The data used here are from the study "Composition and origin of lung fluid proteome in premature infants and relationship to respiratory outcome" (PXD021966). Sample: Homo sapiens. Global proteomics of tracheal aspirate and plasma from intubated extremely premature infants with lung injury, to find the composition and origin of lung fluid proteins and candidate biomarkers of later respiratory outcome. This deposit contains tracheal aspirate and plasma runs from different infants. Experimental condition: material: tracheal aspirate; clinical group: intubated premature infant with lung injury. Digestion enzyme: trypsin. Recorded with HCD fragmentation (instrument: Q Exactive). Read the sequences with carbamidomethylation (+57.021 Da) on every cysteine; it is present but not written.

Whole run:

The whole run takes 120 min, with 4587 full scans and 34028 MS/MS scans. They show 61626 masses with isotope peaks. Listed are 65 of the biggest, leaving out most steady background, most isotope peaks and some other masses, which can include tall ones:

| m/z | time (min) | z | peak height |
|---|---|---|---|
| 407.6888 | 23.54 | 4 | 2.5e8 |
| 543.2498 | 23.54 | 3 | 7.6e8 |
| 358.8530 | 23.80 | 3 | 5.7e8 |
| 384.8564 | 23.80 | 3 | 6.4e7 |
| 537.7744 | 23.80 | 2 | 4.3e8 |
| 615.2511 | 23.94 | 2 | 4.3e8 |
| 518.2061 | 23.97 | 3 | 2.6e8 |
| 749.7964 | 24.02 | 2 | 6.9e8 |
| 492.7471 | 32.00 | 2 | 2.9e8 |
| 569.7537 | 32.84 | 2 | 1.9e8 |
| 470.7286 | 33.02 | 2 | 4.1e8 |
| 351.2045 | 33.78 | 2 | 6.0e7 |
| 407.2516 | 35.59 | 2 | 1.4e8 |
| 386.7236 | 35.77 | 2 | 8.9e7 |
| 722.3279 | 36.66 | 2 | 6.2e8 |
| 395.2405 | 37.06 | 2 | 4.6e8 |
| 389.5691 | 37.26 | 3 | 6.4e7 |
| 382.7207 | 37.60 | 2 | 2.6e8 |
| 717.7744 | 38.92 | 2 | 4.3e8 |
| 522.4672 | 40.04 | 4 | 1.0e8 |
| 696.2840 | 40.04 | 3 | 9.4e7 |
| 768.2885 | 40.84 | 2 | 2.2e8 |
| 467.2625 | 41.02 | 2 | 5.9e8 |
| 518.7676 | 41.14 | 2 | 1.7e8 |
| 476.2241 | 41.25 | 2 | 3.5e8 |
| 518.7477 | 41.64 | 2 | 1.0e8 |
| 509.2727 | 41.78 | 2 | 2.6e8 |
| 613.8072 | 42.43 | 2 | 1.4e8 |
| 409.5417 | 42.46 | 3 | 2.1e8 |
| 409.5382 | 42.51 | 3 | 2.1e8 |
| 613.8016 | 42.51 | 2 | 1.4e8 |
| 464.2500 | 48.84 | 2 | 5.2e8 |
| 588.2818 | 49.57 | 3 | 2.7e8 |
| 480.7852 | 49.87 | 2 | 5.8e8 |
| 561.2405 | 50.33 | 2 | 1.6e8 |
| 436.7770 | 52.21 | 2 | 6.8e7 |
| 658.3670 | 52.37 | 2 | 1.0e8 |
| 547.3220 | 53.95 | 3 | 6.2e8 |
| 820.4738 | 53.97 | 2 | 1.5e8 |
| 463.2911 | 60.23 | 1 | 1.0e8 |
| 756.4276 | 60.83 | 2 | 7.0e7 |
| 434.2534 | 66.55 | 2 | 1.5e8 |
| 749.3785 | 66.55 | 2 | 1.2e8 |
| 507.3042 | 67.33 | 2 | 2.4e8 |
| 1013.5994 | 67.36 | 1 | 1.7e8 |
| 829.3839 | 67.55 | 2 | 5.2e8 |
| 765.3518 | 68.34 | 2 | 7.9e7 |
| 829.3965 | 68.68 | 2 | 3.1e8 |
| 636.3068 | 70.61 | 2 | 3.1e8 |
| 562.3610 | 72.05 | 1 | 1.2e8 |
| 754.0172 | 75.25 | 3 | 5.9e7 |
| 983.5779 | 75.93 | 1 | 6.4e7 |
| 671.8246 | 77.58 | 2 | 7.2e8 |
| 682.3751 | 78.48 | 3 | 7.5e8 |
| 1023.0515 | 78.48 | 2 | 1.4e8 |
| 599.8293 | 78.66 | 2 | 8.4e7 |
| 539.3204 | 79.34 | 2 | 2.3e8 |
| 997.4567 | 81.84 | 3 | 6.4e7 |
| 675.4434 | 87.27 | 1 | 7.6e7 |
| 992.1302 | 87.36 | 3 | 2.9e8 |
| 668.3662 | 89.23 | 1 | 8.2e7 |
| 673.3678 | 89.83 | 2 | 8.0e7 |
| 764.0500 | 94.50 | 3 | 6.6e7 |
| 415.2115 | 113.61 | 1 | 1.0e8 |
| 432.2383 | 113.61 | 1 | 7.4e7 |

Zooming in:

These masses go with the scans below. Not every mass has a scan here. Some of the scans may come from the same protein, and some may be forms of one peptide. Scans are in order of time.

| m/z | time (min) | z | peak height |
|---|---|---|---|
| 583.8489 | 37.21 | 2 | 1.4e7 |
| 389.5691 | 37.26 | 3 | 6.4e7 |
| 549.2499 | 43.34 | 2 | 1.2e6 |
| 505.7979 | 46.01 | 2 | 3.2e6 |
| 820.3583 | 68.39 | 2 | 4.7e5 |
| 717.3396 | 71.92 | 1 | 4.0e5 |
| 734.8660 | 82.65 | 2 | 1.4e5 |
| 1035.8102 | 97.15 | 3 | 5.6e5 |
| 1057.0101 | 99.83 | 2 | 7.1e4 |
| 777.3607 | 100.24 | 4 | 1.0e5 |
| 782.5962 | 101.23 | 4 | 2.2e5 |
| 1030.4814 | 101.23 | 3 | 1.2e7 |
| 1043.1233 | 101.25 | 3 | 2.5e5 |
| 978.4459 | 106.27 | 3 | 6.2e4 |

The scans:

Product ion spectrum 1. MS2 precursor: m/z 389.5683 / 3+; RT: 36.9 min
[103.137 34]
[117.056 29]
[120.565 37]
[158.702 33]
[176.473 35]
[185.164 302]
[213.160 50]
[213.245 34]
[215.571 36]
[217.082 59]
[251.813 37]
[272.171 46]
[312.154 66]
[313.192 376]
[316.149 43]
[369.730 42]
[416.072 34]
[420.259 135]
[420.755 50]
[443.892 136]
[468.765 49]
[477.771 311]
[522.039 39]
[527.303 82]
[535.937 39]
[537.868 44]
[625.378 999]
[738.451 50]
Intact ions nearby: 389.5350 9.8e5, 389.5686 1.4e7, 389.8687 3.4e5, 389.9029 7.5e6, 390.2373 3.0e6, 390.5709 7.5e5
Best hit: LVDTLPQKPR
Match confidence: 0.99
From: Uteroglobin (SCGB1A1, P11684)
Peak identities: y2 (272.171), y5 (625.378), y5^2 (313.192), y6 (738.451), y6^2 (369.730), y7^2 (420.259), y8^2 (477.771), y9^2 (527.303), b2 (213.160), y8-H2O^2 (468.765), a2 (185.164), int. DT (217.082), int. VDT (316.149)

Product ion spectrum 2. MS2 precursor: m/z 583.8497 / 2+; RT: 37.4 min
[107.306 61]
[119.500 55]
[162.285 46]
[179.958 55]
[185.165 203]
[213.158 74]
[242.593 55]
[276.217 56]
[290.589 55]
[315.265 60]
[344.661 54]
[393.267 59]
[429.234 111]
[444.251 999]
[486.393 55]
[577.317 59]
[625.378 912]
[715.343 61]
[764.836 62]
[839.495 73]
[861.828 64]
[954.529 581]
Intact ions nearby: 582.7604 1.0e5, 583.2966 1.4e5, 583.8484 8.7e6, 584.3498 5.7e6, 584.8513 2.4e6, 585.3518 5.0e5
Best hit: LVDTLPQKPR
Match confidence: 0.90
From: Uteroglobin (SCGB1A1, P11684)
Peak identities: y5 (625.378), y7 (839.495), y8 (954.529), b2 (213.158), b4 (429.234), a2 (185.165)

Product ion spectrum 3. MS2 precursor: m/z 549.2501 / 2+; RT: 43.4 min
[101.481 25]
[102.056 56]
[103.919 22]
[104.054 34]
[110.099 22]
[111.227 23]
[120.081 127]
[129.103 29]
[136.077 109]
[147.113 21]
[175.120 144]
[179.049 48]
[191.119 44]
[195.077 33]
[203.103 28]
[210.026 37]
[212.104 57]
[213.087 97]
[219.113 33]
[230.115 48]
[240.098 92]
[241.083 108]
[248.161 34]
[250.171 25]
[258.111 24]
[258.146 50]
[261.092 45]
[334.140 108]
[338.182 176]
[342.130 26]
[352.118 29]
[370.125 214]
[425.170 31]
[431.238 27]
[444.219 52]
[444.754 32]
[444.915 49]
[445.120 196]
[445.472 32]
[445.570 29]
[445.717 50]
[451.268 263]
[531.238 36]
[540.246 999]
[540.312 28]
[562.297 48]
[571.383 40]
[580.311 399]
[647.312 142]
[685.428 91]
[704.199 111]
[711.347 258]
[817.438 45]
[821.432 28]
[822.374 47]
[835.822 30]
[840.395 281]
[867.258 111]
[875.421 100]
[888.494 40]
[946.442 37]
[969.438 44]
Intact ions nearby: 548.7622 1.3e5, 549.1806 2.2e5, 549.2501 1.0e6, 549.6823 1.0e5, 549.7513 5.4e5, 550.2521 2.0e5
Best hit: QEEMELYR
Match confidence: 0.99
From: Apolipoprotein A-I (APOA1, P02647)
Peak identities: y1 (175.120), y2 (338.182), y3 (451.268), y4 (580.311), y5 (711.347), y6 (840.395), y7 (969.438), b2 (258.111), y4-H2O (562.297), b2-H2O (240.098), b2-NH3 (241.083), b3-NH3 (370.125), a2 (230.115), p-H2O^2 (540.246), int. EM (261.092), imm(E) (102.056), imm(M) (104.054), imm(Y) (136.077)

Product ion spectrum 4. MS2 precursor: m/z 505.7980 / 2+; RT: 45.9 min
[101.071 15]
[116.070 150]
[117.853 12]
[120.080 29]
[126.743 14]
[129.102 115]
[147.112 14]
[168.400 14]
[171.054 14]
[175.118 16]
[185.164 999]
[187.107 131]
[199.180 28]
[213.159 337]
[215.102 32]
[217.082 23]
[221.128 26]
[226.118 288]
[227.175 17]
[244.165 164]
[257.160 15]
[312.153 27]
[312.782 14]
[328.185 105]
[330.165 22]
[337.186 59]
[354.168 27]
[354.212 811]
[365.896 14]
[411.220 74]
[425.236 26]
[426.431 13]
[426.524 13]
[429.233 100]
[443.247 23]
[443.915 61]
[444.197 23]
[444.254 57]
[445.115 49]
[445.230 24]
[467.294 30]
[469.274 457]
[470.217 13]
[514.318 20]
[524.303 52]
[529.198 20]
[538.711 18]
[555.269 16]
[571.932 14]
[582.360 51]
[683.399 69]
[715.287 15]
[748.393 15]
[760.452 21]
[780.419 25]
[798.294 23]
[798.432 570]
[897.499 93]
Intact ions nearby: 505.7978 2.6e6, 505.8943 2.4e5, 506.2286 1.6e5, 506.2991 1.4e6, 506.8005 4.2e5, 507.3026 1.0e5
Against scan 1, the neutral mass is about 156.10 Da lighter. Recurring here: that scan's b2. Moved by the same mass: that scan's y2 to 116.070 (y1 here), y5 to 469.274 (y4 here), y6 to 582.360 (y5 here).
Best hit: LVDTLPQKP
Match confidence: 0.99
From: Uteroglobin (SCGB1A1, P11684)
Peak identities: y1 (116.070), y2 (244.165), y4 (469.274), y5 (582.360), y6 (683.399), y7 (798.432), y8 (897.499), b2 (213.159), b3 (328.185), b4 (429.233), y3-H2O (354.212), y7-H2O (780.419), b4-H2O (411.220), b5-H2O (524.303), a2 (185.164), int. VD-CO (187.107), int. VD (215.102), int. DT (217.082), int. PQ (226.118), int. QK (257.160), int. DTL-H2O (312.153), int. DTL (330.165), int. LPQK (467.294), imm(Q) (101.071)

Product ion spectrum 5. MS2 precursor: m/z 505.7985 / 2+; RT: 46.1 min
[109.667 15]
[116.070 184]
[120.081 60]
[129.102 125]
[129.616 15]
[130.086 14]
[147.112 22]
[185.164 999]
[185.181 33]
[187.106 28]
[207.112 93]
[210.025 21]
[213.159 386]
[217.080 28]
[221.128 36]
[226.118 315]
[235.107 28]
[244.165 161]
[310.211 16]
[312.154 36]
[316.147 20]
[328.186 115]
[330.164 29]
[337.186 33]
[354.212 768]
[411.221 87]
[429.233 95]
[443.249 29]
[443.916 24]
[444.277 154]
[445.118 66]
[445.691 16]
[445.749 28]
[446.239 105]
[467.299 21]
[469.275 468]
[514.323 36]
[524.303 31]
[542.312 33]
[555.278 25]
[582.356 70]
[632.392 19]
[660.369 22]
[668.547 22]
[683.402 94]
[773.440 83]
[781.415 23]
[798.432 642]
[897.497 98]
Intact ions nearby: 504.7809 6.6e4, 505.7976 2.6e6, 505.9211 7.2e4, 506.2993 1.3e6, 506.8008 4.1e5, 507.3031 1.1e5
Same precursor as scan 4 and at about the same time. Recurring here: that scan's b4, y1, y2, y4, y5, y6, y7 and y8.
Best hit: LVDTLPQKP
Match confidence: 0.99
From: Uteroglobin (SCGB1A1, P11684)
Peak identities: y1 (116.070), y2 (244.165), y4 (469.275), y5 (582.356), y6 (683.402), y7 (798.432), y8 (897.497), b2 (213.159), b3 (328.186), b4 (429.233), b5 (542.312), y3-H2O (354.212), y7-NH3 (781.415), b4-H2O (411.221), b5-H2O (524.303), a2 (185.164), a5 (514.323), int. DT (217.080), int. PQ (226.118), int. DTL-H2O (312.154), int. VDT (316.147), int. DTL (330.164), int. LPQK (467.299)

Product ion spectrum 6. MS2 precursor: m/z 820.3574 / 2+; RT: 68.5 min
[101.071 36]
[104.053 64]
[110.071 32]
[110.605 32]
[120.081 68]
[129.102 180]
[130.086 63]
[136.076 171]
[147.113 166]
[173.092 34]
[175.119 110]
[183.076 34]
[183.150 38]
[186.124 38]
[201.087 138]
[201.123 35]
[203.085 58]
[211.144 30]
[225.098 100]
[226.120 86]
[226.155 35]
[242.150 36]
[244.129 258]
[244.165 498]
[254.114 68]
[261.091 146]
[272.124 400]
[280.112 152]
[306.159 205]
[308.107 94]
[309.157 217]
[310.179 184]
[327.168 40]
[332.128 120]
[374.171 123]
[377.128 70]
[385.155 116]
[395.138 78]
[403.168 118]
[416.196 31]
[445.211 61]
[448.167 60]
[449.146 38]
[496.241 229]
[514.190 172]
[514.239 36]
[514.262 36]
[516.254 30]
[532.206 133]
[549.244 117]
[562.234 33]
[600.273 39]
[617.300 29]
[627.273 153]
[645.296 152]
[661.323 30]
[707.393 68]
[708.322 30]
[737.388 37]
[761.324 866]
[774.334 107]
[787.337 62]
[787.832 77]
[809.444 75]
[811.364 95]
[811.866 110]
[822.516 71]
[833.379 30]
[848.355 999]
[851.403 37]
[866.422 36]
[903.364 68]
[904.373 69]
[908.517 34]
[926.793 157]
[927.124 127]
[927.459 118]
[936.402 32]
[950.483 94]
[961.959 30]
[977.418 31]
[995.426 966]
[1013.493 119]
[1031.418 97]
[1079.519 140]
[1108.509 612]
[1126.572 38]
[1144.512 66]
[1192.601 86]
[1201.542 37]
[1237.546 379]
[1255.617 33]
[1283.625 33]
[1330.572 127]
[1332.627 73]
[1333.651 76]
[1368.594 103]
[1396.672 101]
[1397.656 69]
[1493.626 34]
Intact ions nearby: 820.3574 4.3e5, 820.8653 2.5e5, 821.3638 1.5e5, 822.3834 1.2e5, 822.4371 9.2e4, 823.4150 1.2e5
Best hit: EAAMELFSPDQDMR
Match confidence: 0.99
From: Uteroglobin (SCGB1A1, P11684)
Peak identities: y1 (175.119), y2 (306.159), y4 (549.244), y6 (761.324), y7 (848.355), y8 (995.426), y9 (1108.509), y10 (1237.546), y11 (1368.594), b2 (201.087), b3 (272.124), b4 (403.168), b5 (532.206), b6 (645.296), y8-H2O (977.418), y13-NH3 (1493.626), b2-H2O (183.076), b3-H2O (254.114), b4-H2O (385.155), b5-H2O (514.190), b6-H2O (627.273), a2 (173.092), a3 (244.129), a6 (617.300), int. AM (203.085), int. ME (261.091), int. AME (332.128), int. AMEL (445.211), imm(Q) (101.071), imm(M) (104.053), imm(F) (120.081)

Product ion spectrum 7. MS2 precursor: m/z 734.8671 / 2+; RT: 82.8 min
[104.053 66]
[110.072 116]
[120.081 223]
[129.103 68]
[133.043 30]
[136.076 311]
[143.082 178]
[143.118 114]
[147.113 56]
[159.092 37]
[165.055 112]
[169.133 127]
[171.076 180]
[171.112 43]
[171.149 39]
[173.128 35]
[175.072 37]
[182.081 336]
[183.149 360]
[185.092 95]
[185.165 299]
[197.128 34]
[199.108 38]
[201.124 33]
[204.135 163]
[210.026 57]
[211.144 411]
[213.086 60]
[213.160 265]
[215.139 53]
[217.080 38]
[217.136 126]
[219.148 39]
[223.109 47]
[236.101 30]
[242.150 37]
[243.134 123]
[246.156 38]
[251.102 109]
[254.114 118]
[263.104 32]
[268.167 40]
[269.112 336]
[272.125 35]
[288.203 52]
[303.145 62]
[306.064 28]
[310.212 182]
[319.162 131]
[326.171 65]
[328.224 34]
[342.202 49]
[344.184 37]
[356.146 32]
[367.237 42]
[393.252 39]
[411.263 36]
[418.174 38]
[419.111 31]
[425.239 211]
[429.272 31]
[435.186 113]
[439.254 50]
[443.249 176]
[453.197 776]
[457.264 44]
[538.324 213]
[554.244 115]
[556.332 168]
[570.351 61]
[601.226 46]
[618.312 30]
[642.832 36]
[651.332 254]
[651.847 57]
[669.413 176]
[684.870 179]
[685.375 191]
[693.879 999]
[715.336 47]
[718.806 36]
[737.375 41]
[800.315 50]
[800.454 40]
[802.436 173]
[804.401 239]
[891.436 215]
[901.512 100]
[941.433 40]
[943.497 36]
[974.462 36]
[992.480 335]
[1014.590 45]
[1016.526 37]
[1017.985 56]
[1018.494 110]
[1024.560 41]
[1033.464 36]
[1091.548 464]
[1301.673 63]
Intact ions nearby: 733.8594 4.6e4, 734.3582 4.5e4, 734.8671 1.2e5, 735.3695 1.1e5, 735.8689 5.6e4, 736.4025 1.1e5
Best hit: VIETLLMDTPSSY
Match confidence: 0.99
From: Uteroglobin (SCGB1A1, P11684)
Peak identities: y1 (182.081), y2 (269.112), y3 (356.146), y4 (453.197), y5 (554.244), y7 (800.315), b2 (213.160), b3 (342.202), b4 (443.249), b5 (556.332), b6 (669.413), b7 (800.454), b9 (1016.526), y2-H2O (251.102), y4-H2O (435.186), b4-H2O (425.239), b5-H2O (538.324), a2 (185.165), int. PSS-H2O (254.114), int. PSS (272.125), int. TLL-H2O (310.212), int. IET-H2O (326.171), int. TLL (328.224), int. IET (344.184), int. IETL (457.264), imm(M) (104.053), imm(Y) (136.076)

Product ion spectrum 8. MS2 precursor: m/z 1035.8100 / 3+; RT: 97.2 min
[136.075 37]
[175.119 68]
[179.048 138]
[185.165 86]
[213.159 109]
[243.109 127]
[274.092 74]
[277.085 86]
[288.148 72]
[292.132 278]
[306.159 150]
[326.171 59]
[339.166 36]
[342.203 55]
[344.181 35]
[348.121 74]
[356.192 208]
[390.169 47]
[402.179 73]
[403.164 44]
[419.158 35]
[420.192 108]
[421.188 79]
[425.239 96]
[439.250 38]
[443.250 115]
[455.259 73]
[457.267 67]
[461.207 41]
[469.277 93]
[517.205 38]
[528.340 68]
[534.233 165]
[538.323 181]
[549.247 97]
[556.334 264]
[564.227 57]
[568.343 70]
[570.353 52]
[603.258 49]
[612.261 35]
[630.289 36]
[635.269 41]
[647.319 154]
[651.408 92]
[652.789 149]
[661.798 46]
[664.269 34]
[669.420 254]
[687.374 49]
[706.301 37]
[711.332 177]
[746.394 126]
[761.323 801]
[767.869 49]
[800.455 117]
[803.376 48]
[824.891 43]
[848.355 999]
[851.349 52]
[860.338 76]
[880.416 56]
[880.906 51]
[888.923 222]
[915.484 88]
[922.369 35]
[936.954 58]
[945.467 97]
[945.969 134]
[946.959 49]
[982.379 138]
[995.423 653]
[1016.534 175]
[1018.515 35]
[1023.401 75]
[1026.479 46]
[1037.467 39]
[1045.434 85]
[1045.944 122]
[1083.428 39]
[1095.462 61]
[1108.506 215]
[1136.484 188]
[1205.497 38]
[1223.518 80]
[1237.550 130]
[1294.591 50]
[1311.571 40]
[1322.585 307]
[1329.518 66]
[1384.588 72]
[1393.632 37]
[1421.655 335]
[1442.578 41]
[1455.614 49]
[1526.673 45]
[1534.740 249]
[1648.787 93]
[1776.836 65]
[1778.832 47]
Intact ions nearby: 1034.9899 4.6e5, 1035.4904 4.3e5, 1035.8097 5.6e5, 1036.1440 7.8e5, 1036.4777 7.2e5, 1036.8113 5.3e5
Against scan 6, the neutral mass is about 1465.71 Da heavier. Recurring here: scan 6's y1, y2, y4, y6, y7, y8, y9 and y10.
Best hit: VIETLLMDTPSSYEAAM(ox)ELFSPDQDMR
Match confidence: 0.99
From: Uteroglobin (SCGB1A1, P11684)
Peak identities: y1 (175.119), y2 (306.159), y3 (421.188), y4 (549.247), y5 (664.269), y6 (761.323), y7 (848.355), y8 (995.423), y9 (1108.506), y10 (1237.550), y11 (1384.588), y12 (1455.614), y13 (1526.673), y18^2 (1045.434), b2 (213.159), b3 (342.203), b4 (443.250), b5 (556.334), b6 (669.420), b7 (800.455), b8 (915.484), b9 (1016.534), y2-H2O (288.148), b4-H2O (425.239), b5-H2O (538.323), b6-H2O (651.408), a2 (185.165), a5 (528.340), int. M(ox)E (277.085), int. IET-H2O (326.171), int. IET (344.181), int. MDT (348.121), int. M(ox)EL (390.169), int. EAAM(ox) (419.158), int. IETL (457.267), int. LMDT (461.207), int. PSSYE (564.227), int. PSSYEA (635.269), imm(Y) (136.075), y18^2 isotope (1045.944)

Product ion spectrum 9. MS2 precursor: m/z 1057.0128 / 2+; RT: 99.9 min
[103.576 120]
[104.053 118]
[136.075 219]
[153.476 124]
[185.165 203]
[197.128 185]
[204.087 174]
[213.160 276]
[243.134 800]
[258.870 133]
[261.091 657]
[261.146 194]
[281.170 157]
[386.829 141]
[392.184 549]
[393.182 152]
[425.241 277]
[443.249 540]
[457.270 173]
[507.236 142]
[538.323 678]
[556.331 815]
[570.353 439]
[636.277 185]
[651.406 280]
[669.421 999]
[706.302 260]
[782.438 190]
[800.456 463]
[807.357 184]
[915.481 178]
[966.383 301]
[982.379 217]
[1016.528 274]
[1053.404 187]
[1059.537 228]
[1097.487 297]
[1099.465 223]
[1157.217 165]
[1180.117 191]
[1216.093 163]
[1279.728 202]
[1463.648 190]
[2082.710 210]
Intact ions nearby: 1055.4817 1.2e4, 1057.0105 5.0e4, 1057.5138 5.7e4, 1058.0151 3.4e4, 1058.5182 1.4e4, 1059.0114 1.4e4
Compared with scan 7, this peptide measures about 644.29 Da heavier. Shared peaks include scan 7's b2, b4, b5, b6, b7 and b9. Shifted by that mass: that scan's y4 to 1097.487 (y10 here).
Best hit: VIETLLMDTPSSYEAAMEL
Match confidence: 0.99
From: Uteroglobin (SCGB1A1, P11684)
Peak identities: y2 (261.146), y3 (392.184), y10 (1097.487), b2 (213.160), b4 (443.249), b5 (556.331), b6 (669.421), b7 (800.456), b8 (915.481), b9 (1016.528), y2-H2O (243.134), b4-H2O (425.241), b5-H2O (538.323), b6-H2O (651.406), b7-H2O (782.438), a2 (185.165), int. ME (261.091), imm(M) (104.053), imm(Y) (136.075)

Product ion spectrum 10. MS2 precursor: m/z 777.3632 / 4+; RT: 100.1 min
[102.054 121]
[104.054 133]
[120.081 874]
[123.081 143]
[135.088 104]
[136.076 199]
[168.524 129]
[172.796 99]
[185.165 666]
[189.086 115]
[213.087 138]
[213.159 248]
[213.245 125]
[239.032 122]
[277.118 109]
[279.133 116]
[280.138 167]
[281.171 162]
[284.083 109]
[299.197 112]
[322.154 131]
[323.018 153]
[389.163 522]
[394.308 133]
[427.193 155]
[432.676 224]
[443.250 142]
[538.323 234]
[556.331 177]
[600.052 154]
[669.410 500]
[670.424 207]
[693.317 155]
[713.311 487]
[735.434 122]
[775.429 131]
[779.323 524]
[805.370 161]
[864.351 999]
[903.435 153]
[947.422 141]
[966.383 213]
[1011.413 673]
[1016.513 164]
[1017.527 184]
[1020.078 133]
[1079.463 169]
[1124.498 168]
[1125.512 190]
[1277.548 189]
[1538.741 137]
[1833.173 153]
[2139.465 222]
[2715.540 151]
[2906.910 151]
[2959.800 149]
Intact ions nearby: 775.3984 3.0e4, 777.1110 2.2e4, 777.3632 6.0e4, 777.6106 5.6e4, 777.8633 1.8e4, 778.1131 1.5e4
Best hit: VIETLLMDTPSSYEAAMELFSPDQDM(ox)R selected as M+1
Match confidence: 0.90
From: Uteroglobin (SCGB1A1, P11684)
Peak identities: y2 (322.154), y6^2 (389.163), y7 (864.351), y7^2 (432.676), y8 (1011.413), y9 (1124.498), b2 (213.159), b4 (443.250), b5 (556.331), b6 (669.410), b9 (1016.513), y8-CH4SO (947.422), b5-H2O (538.323), a2 (185.165), int. PD (213.087), imm(E) (102.054), imm(M) (104.054), imm(F) (120.081), imm(Y) (136.076)

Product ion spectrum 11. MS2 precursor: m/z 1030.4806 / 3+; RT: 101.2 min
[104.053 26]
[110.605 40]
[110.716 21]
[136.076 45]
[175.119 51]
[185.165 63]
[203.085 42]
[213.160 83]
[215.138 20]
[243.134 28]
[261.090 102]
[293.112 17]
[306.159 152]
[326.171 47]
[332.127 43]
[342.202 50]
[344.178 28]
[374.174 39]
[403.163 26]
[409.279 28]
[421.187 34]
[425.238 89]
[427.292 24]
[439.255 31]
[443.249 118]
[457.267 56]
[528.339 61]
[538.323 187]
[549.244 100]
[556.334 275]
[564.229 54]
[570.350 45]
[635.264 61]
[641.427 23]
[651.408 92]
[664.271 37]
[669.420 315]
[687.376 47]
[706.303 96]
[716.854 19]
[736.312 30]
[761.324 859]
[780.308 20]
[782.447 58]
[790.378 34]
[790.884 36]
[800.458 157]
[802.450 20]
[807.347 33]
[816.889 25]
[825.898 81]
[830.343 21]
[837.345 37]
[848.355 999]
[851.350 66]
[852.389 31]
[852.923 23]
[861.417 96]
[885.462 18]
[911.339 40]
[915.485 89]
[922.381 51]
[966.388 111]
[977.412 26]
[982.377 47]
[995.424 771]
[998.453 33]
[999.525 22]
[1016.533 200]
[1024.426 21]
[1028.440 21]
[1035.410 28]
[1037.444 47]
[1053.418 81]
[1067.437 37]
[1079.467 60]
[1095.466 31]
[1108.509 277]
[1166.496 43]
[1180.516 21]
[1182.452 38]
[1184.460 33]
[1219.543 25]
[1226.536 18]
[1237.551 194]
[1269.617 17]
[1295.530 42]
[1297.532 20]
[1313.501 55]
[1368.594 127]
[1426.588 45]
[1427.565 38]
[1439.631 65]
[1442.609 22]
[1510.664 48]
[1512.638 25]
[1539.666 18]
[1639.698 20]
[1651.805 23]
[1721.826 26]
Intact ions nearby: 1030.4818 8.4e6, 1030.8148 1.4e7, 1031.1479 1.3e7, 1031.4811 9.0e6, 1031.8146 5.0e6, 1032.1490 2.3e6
Compared with scan 8, the neutral mass is about 15.99 Da lighter. The peaks in common include scan 8's y3, y4, y5, y6, y7, y8, y9 and y10. Shifted by that mass, divided by the ion's charge: that scan's y11 to 1368.594, y12 to 1439.631, y13 to 1510.664, y18^2 to 1037.444.
Best hit: VIETLLMDTPSSYEAAMELFSPDQDMR
Match confidence: 0.99
From: Uteroglobin (SCGB1A1, P11684)
Peak identities: y1 (175.119), y2 (306.159), y3 (421.187), y4 (549.244), y5 (664.271), y6 (761.324), y7 (848.355), y8 (995.424), y9 (1108.509), y10 (1237.551), y11 (1368.594), y12 (1439.631), y13 (1510.664), y14 (1639.698), y18^2 (1037.444), b2 (213.160), b3 (342.202), b4 (443.249), b5 (556.334), b6 (669.420), b7 (800.458), b8 (915.485), b9 (1016.533), b16 (1721.826), y7-H2O (830.343), y8-H2O (977.412), y10-H2O (1219.543), y18-H2O^2 (1028.440), y19-NH3^2 (1079.467), b4-H2O (425.238), b5-H2O (538.323), b6-H2O (651.408), b7-H2O (782.447), a2 (185.165), a5 (528.339), a6 (641.427), int. AM (203.085), int. TL (215.138), int. IE (243.134), int. ME (261.090), int. YE (293.112), int. IET-H2O (326.171), int. AME (332.127), int. IET (344.178), int. MEL (374.174), int. EAAM (403.163), int. IETL (457.267), int. PSSYE (564.229), int. PSSYEA (635.264), imm(M) (104.053), imm(Y) (136.076)

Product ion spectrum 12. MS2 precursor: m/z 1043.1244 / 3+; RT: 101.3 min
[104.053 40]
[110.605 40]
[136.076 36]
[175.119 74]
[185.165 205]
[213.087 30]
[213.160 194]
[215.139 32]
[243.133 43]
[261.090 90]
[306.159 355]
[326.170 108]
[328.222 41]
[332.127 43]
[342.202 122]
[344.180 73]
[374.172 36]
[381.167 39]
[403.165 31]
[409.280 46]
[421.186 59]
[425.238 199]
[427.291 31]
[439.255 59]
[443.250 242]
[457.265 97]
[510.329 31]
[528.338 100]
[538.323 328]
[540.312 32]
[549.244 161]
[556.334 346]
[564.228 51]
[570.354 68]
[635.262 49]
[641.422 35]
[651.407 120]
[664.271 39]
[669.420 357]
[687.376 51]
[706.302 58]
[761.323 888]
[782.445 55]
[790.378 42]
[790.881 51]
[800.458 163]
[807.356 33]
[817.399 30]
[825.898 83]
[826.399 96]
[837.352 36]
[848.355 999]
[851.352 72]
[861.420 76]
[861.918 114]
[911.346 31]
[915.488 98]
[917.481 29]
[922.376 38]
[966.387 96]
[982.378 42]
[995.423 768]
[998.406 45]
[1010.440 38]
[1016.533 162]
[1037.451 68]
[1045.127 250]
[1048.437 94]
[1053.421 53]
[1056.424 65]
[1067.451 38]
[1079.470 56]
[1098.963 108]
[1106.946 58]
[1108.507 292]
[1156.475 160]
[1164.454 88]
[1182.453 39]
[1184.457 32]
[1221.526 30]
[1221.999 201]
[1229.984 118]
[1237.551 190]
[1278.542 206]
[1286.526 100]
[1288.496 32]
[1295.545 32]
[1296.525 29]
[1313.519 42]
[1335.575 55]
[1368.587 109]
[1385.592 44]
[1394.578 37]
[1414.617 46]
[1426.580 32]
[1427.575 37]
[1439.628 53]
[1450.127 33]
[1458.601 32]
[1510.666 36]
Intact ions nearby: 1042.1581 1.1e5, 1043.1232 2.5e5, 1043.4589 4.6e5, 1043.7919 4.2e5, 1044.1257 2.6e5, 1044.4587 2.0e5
Relative to scan 11, this peptide measures about 37.93 Da heavier. Shared peaks include that scan's y6, y7, y8, y9, y10, y11, y12 and y13. Shifted by that mass, divided by the ion's charge: that scan's y18^2 to 1056.424.
Best hit: VIETLLMDTPSSYEAAMELFSPDQDMR with a calcium ion in place of two protons (+37.947 Da); the site is not settled
Match confidence: 0.90
From: Uteroglobin (SCGB1A1, P11684)
Peak identities: y1 (175.119), y2 (306.159), y3 (421.186), y4 (549.244), y5 (664.271), y6 (761.323), y6^2 (381.167), y7 (848.355), y8 (995.423), y9 (1108.507), y10 (1237.551), y11 (1368.587), y12 (1439.628), y13 (1510.666), y18^2 (1056.424), y19^2 (1106.946), y20^2 (1164.454), y21^2 (1229.984), y22^2 (1286.526), b2 (213.160), b3 (342.202), b4 (443.250), b5 (556.334), b6 (669.420), b7 (800.458), b8 (915.488), b9 (1016.533), b4-H2O (425.238), b5-H2O (538.323), b6-H2O (651.407), b7-H2O (782.445), a2 (185.165), a5 (528.338), a6 (641.422), p-NH3^3 (1037.451), int. PD (213.087), int. TL (215.139), int. IE (243.133), int. ME (261.090), int. IET-H2O (326.170), int. TLL (328.222), int. AME (332.127), int. IET (344.180), int. MEL (374.172), int. AAME (403.165), int. IETL (457.265), imm(M) (104.053), imm(Y) (136.076)

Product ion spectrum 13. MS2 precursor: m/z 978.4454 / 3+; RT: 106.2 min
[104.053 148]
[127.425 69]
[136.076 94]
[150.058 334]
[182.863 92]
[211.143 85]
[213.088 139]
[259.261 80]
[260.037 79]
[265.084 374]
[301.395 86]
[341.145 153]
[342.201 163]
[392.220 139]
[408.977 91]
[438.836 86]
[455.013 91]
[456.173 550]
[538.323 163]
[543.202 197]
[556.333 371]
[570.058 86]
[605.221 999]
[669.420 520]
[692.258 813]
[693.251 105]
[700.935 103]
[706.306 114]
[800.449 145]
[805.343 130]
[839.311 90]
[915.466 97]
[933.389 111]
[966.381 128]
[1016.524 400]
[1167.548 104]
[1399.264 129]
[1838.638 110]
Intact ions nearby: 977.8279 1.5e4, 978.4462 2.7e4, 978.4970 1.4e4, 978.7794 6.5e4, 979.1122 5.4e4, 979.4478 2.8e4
Compared with scan 11, the neutral mass is about 156.11 Da lighter. Shared peaks include scan 11's b3, b5, b6, b7 and b9. Shifted by that mass: that scan's y2 to 150.058 (y1 here), y3 to 265.084 (y2 here), y6 to 605.221 (y5 here), y7 to 692.258 (y6 here), y8 to 839.311 (y7 here).
Best hit: VIETLLMDTPSSYEAAMELFSPDQDM
Match confidence: 0.90
From: Uteroglobin (SCGB1A1, P11684)
Peak identities: y1 (150.058), y2 (265.084), y5 (605.221), y6 (692.258), y7 (839.311), b3 (342.201), b5 (556.333), b6 (669.420), b7 (800.449), b9 (1016.524), b5-H2O (538.323), int. PD (213.088), int. PDQ (341.145), int. PDQD (456.173), imm(M) (104.053), imm(Y) (136.076)

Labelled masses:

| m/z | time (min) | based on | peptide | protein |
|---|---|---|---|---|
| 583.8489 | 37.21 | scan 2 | LVDTLPQKPR | SCGB1A1 |
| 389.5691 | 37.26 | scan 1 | LVDTLPQKPR | SCGB1A1 |
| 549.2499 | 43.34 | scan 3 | QEEMELYR | APOA1 |
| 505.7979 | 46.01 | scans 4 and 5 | LVDTLPQKP | SCGB1A1 |
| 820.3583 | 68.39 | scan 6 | EAAMELFSPDQDMR | SCGB1A1 |
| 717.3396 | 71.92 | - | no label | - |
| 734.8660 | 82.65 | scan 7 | VIETLLMDTPSSY | SCGB1A1 |
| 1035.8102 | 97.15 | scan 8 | VIETLLMDTPSSYEAAM(ox)ELFSPDQDMR | SCGB1A1 |
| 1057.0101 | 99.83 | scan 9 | VIETLLMDTPSSYEAAMEL | SCGB1A1 |
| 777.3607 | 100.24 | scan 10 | VIETLLMDTPSSYEAAMELFSPDQDM(ox)R selected as M+1 | SCGB1A1 |
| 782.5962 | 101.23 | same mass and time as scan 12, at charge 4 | VIETLLMDTPSSYEAAMELFSPDQDMR with a calcium ion in place of two protons (+37.947 Da) (unlocalised) | SCGB1A1 |
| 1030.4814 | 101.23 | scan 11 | VIETLLMDTPSSYEAAMELFSPDQDMR | SCGB1A1 |
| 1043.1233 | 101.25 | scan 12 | VIETLLMDTPSSYEAAMELFSPDQDMR with a calcium ion in place of two protons (+37.947 Da); the site is not settled | SCGB1A1 |
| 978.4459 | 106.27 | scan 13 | VIETLLMDTPSSYEAAMELFSPDQDM | SCGB1A1 |

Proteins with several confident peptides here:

- Scans 1, 2, 4, 5, 6, 7, 8, 9, 10, 11, 12 and 13: 7 peptides of Uteroglobin (SCGB1A1, P11684). These scans cover residues 30-56 and 65-74 of its 91 residues.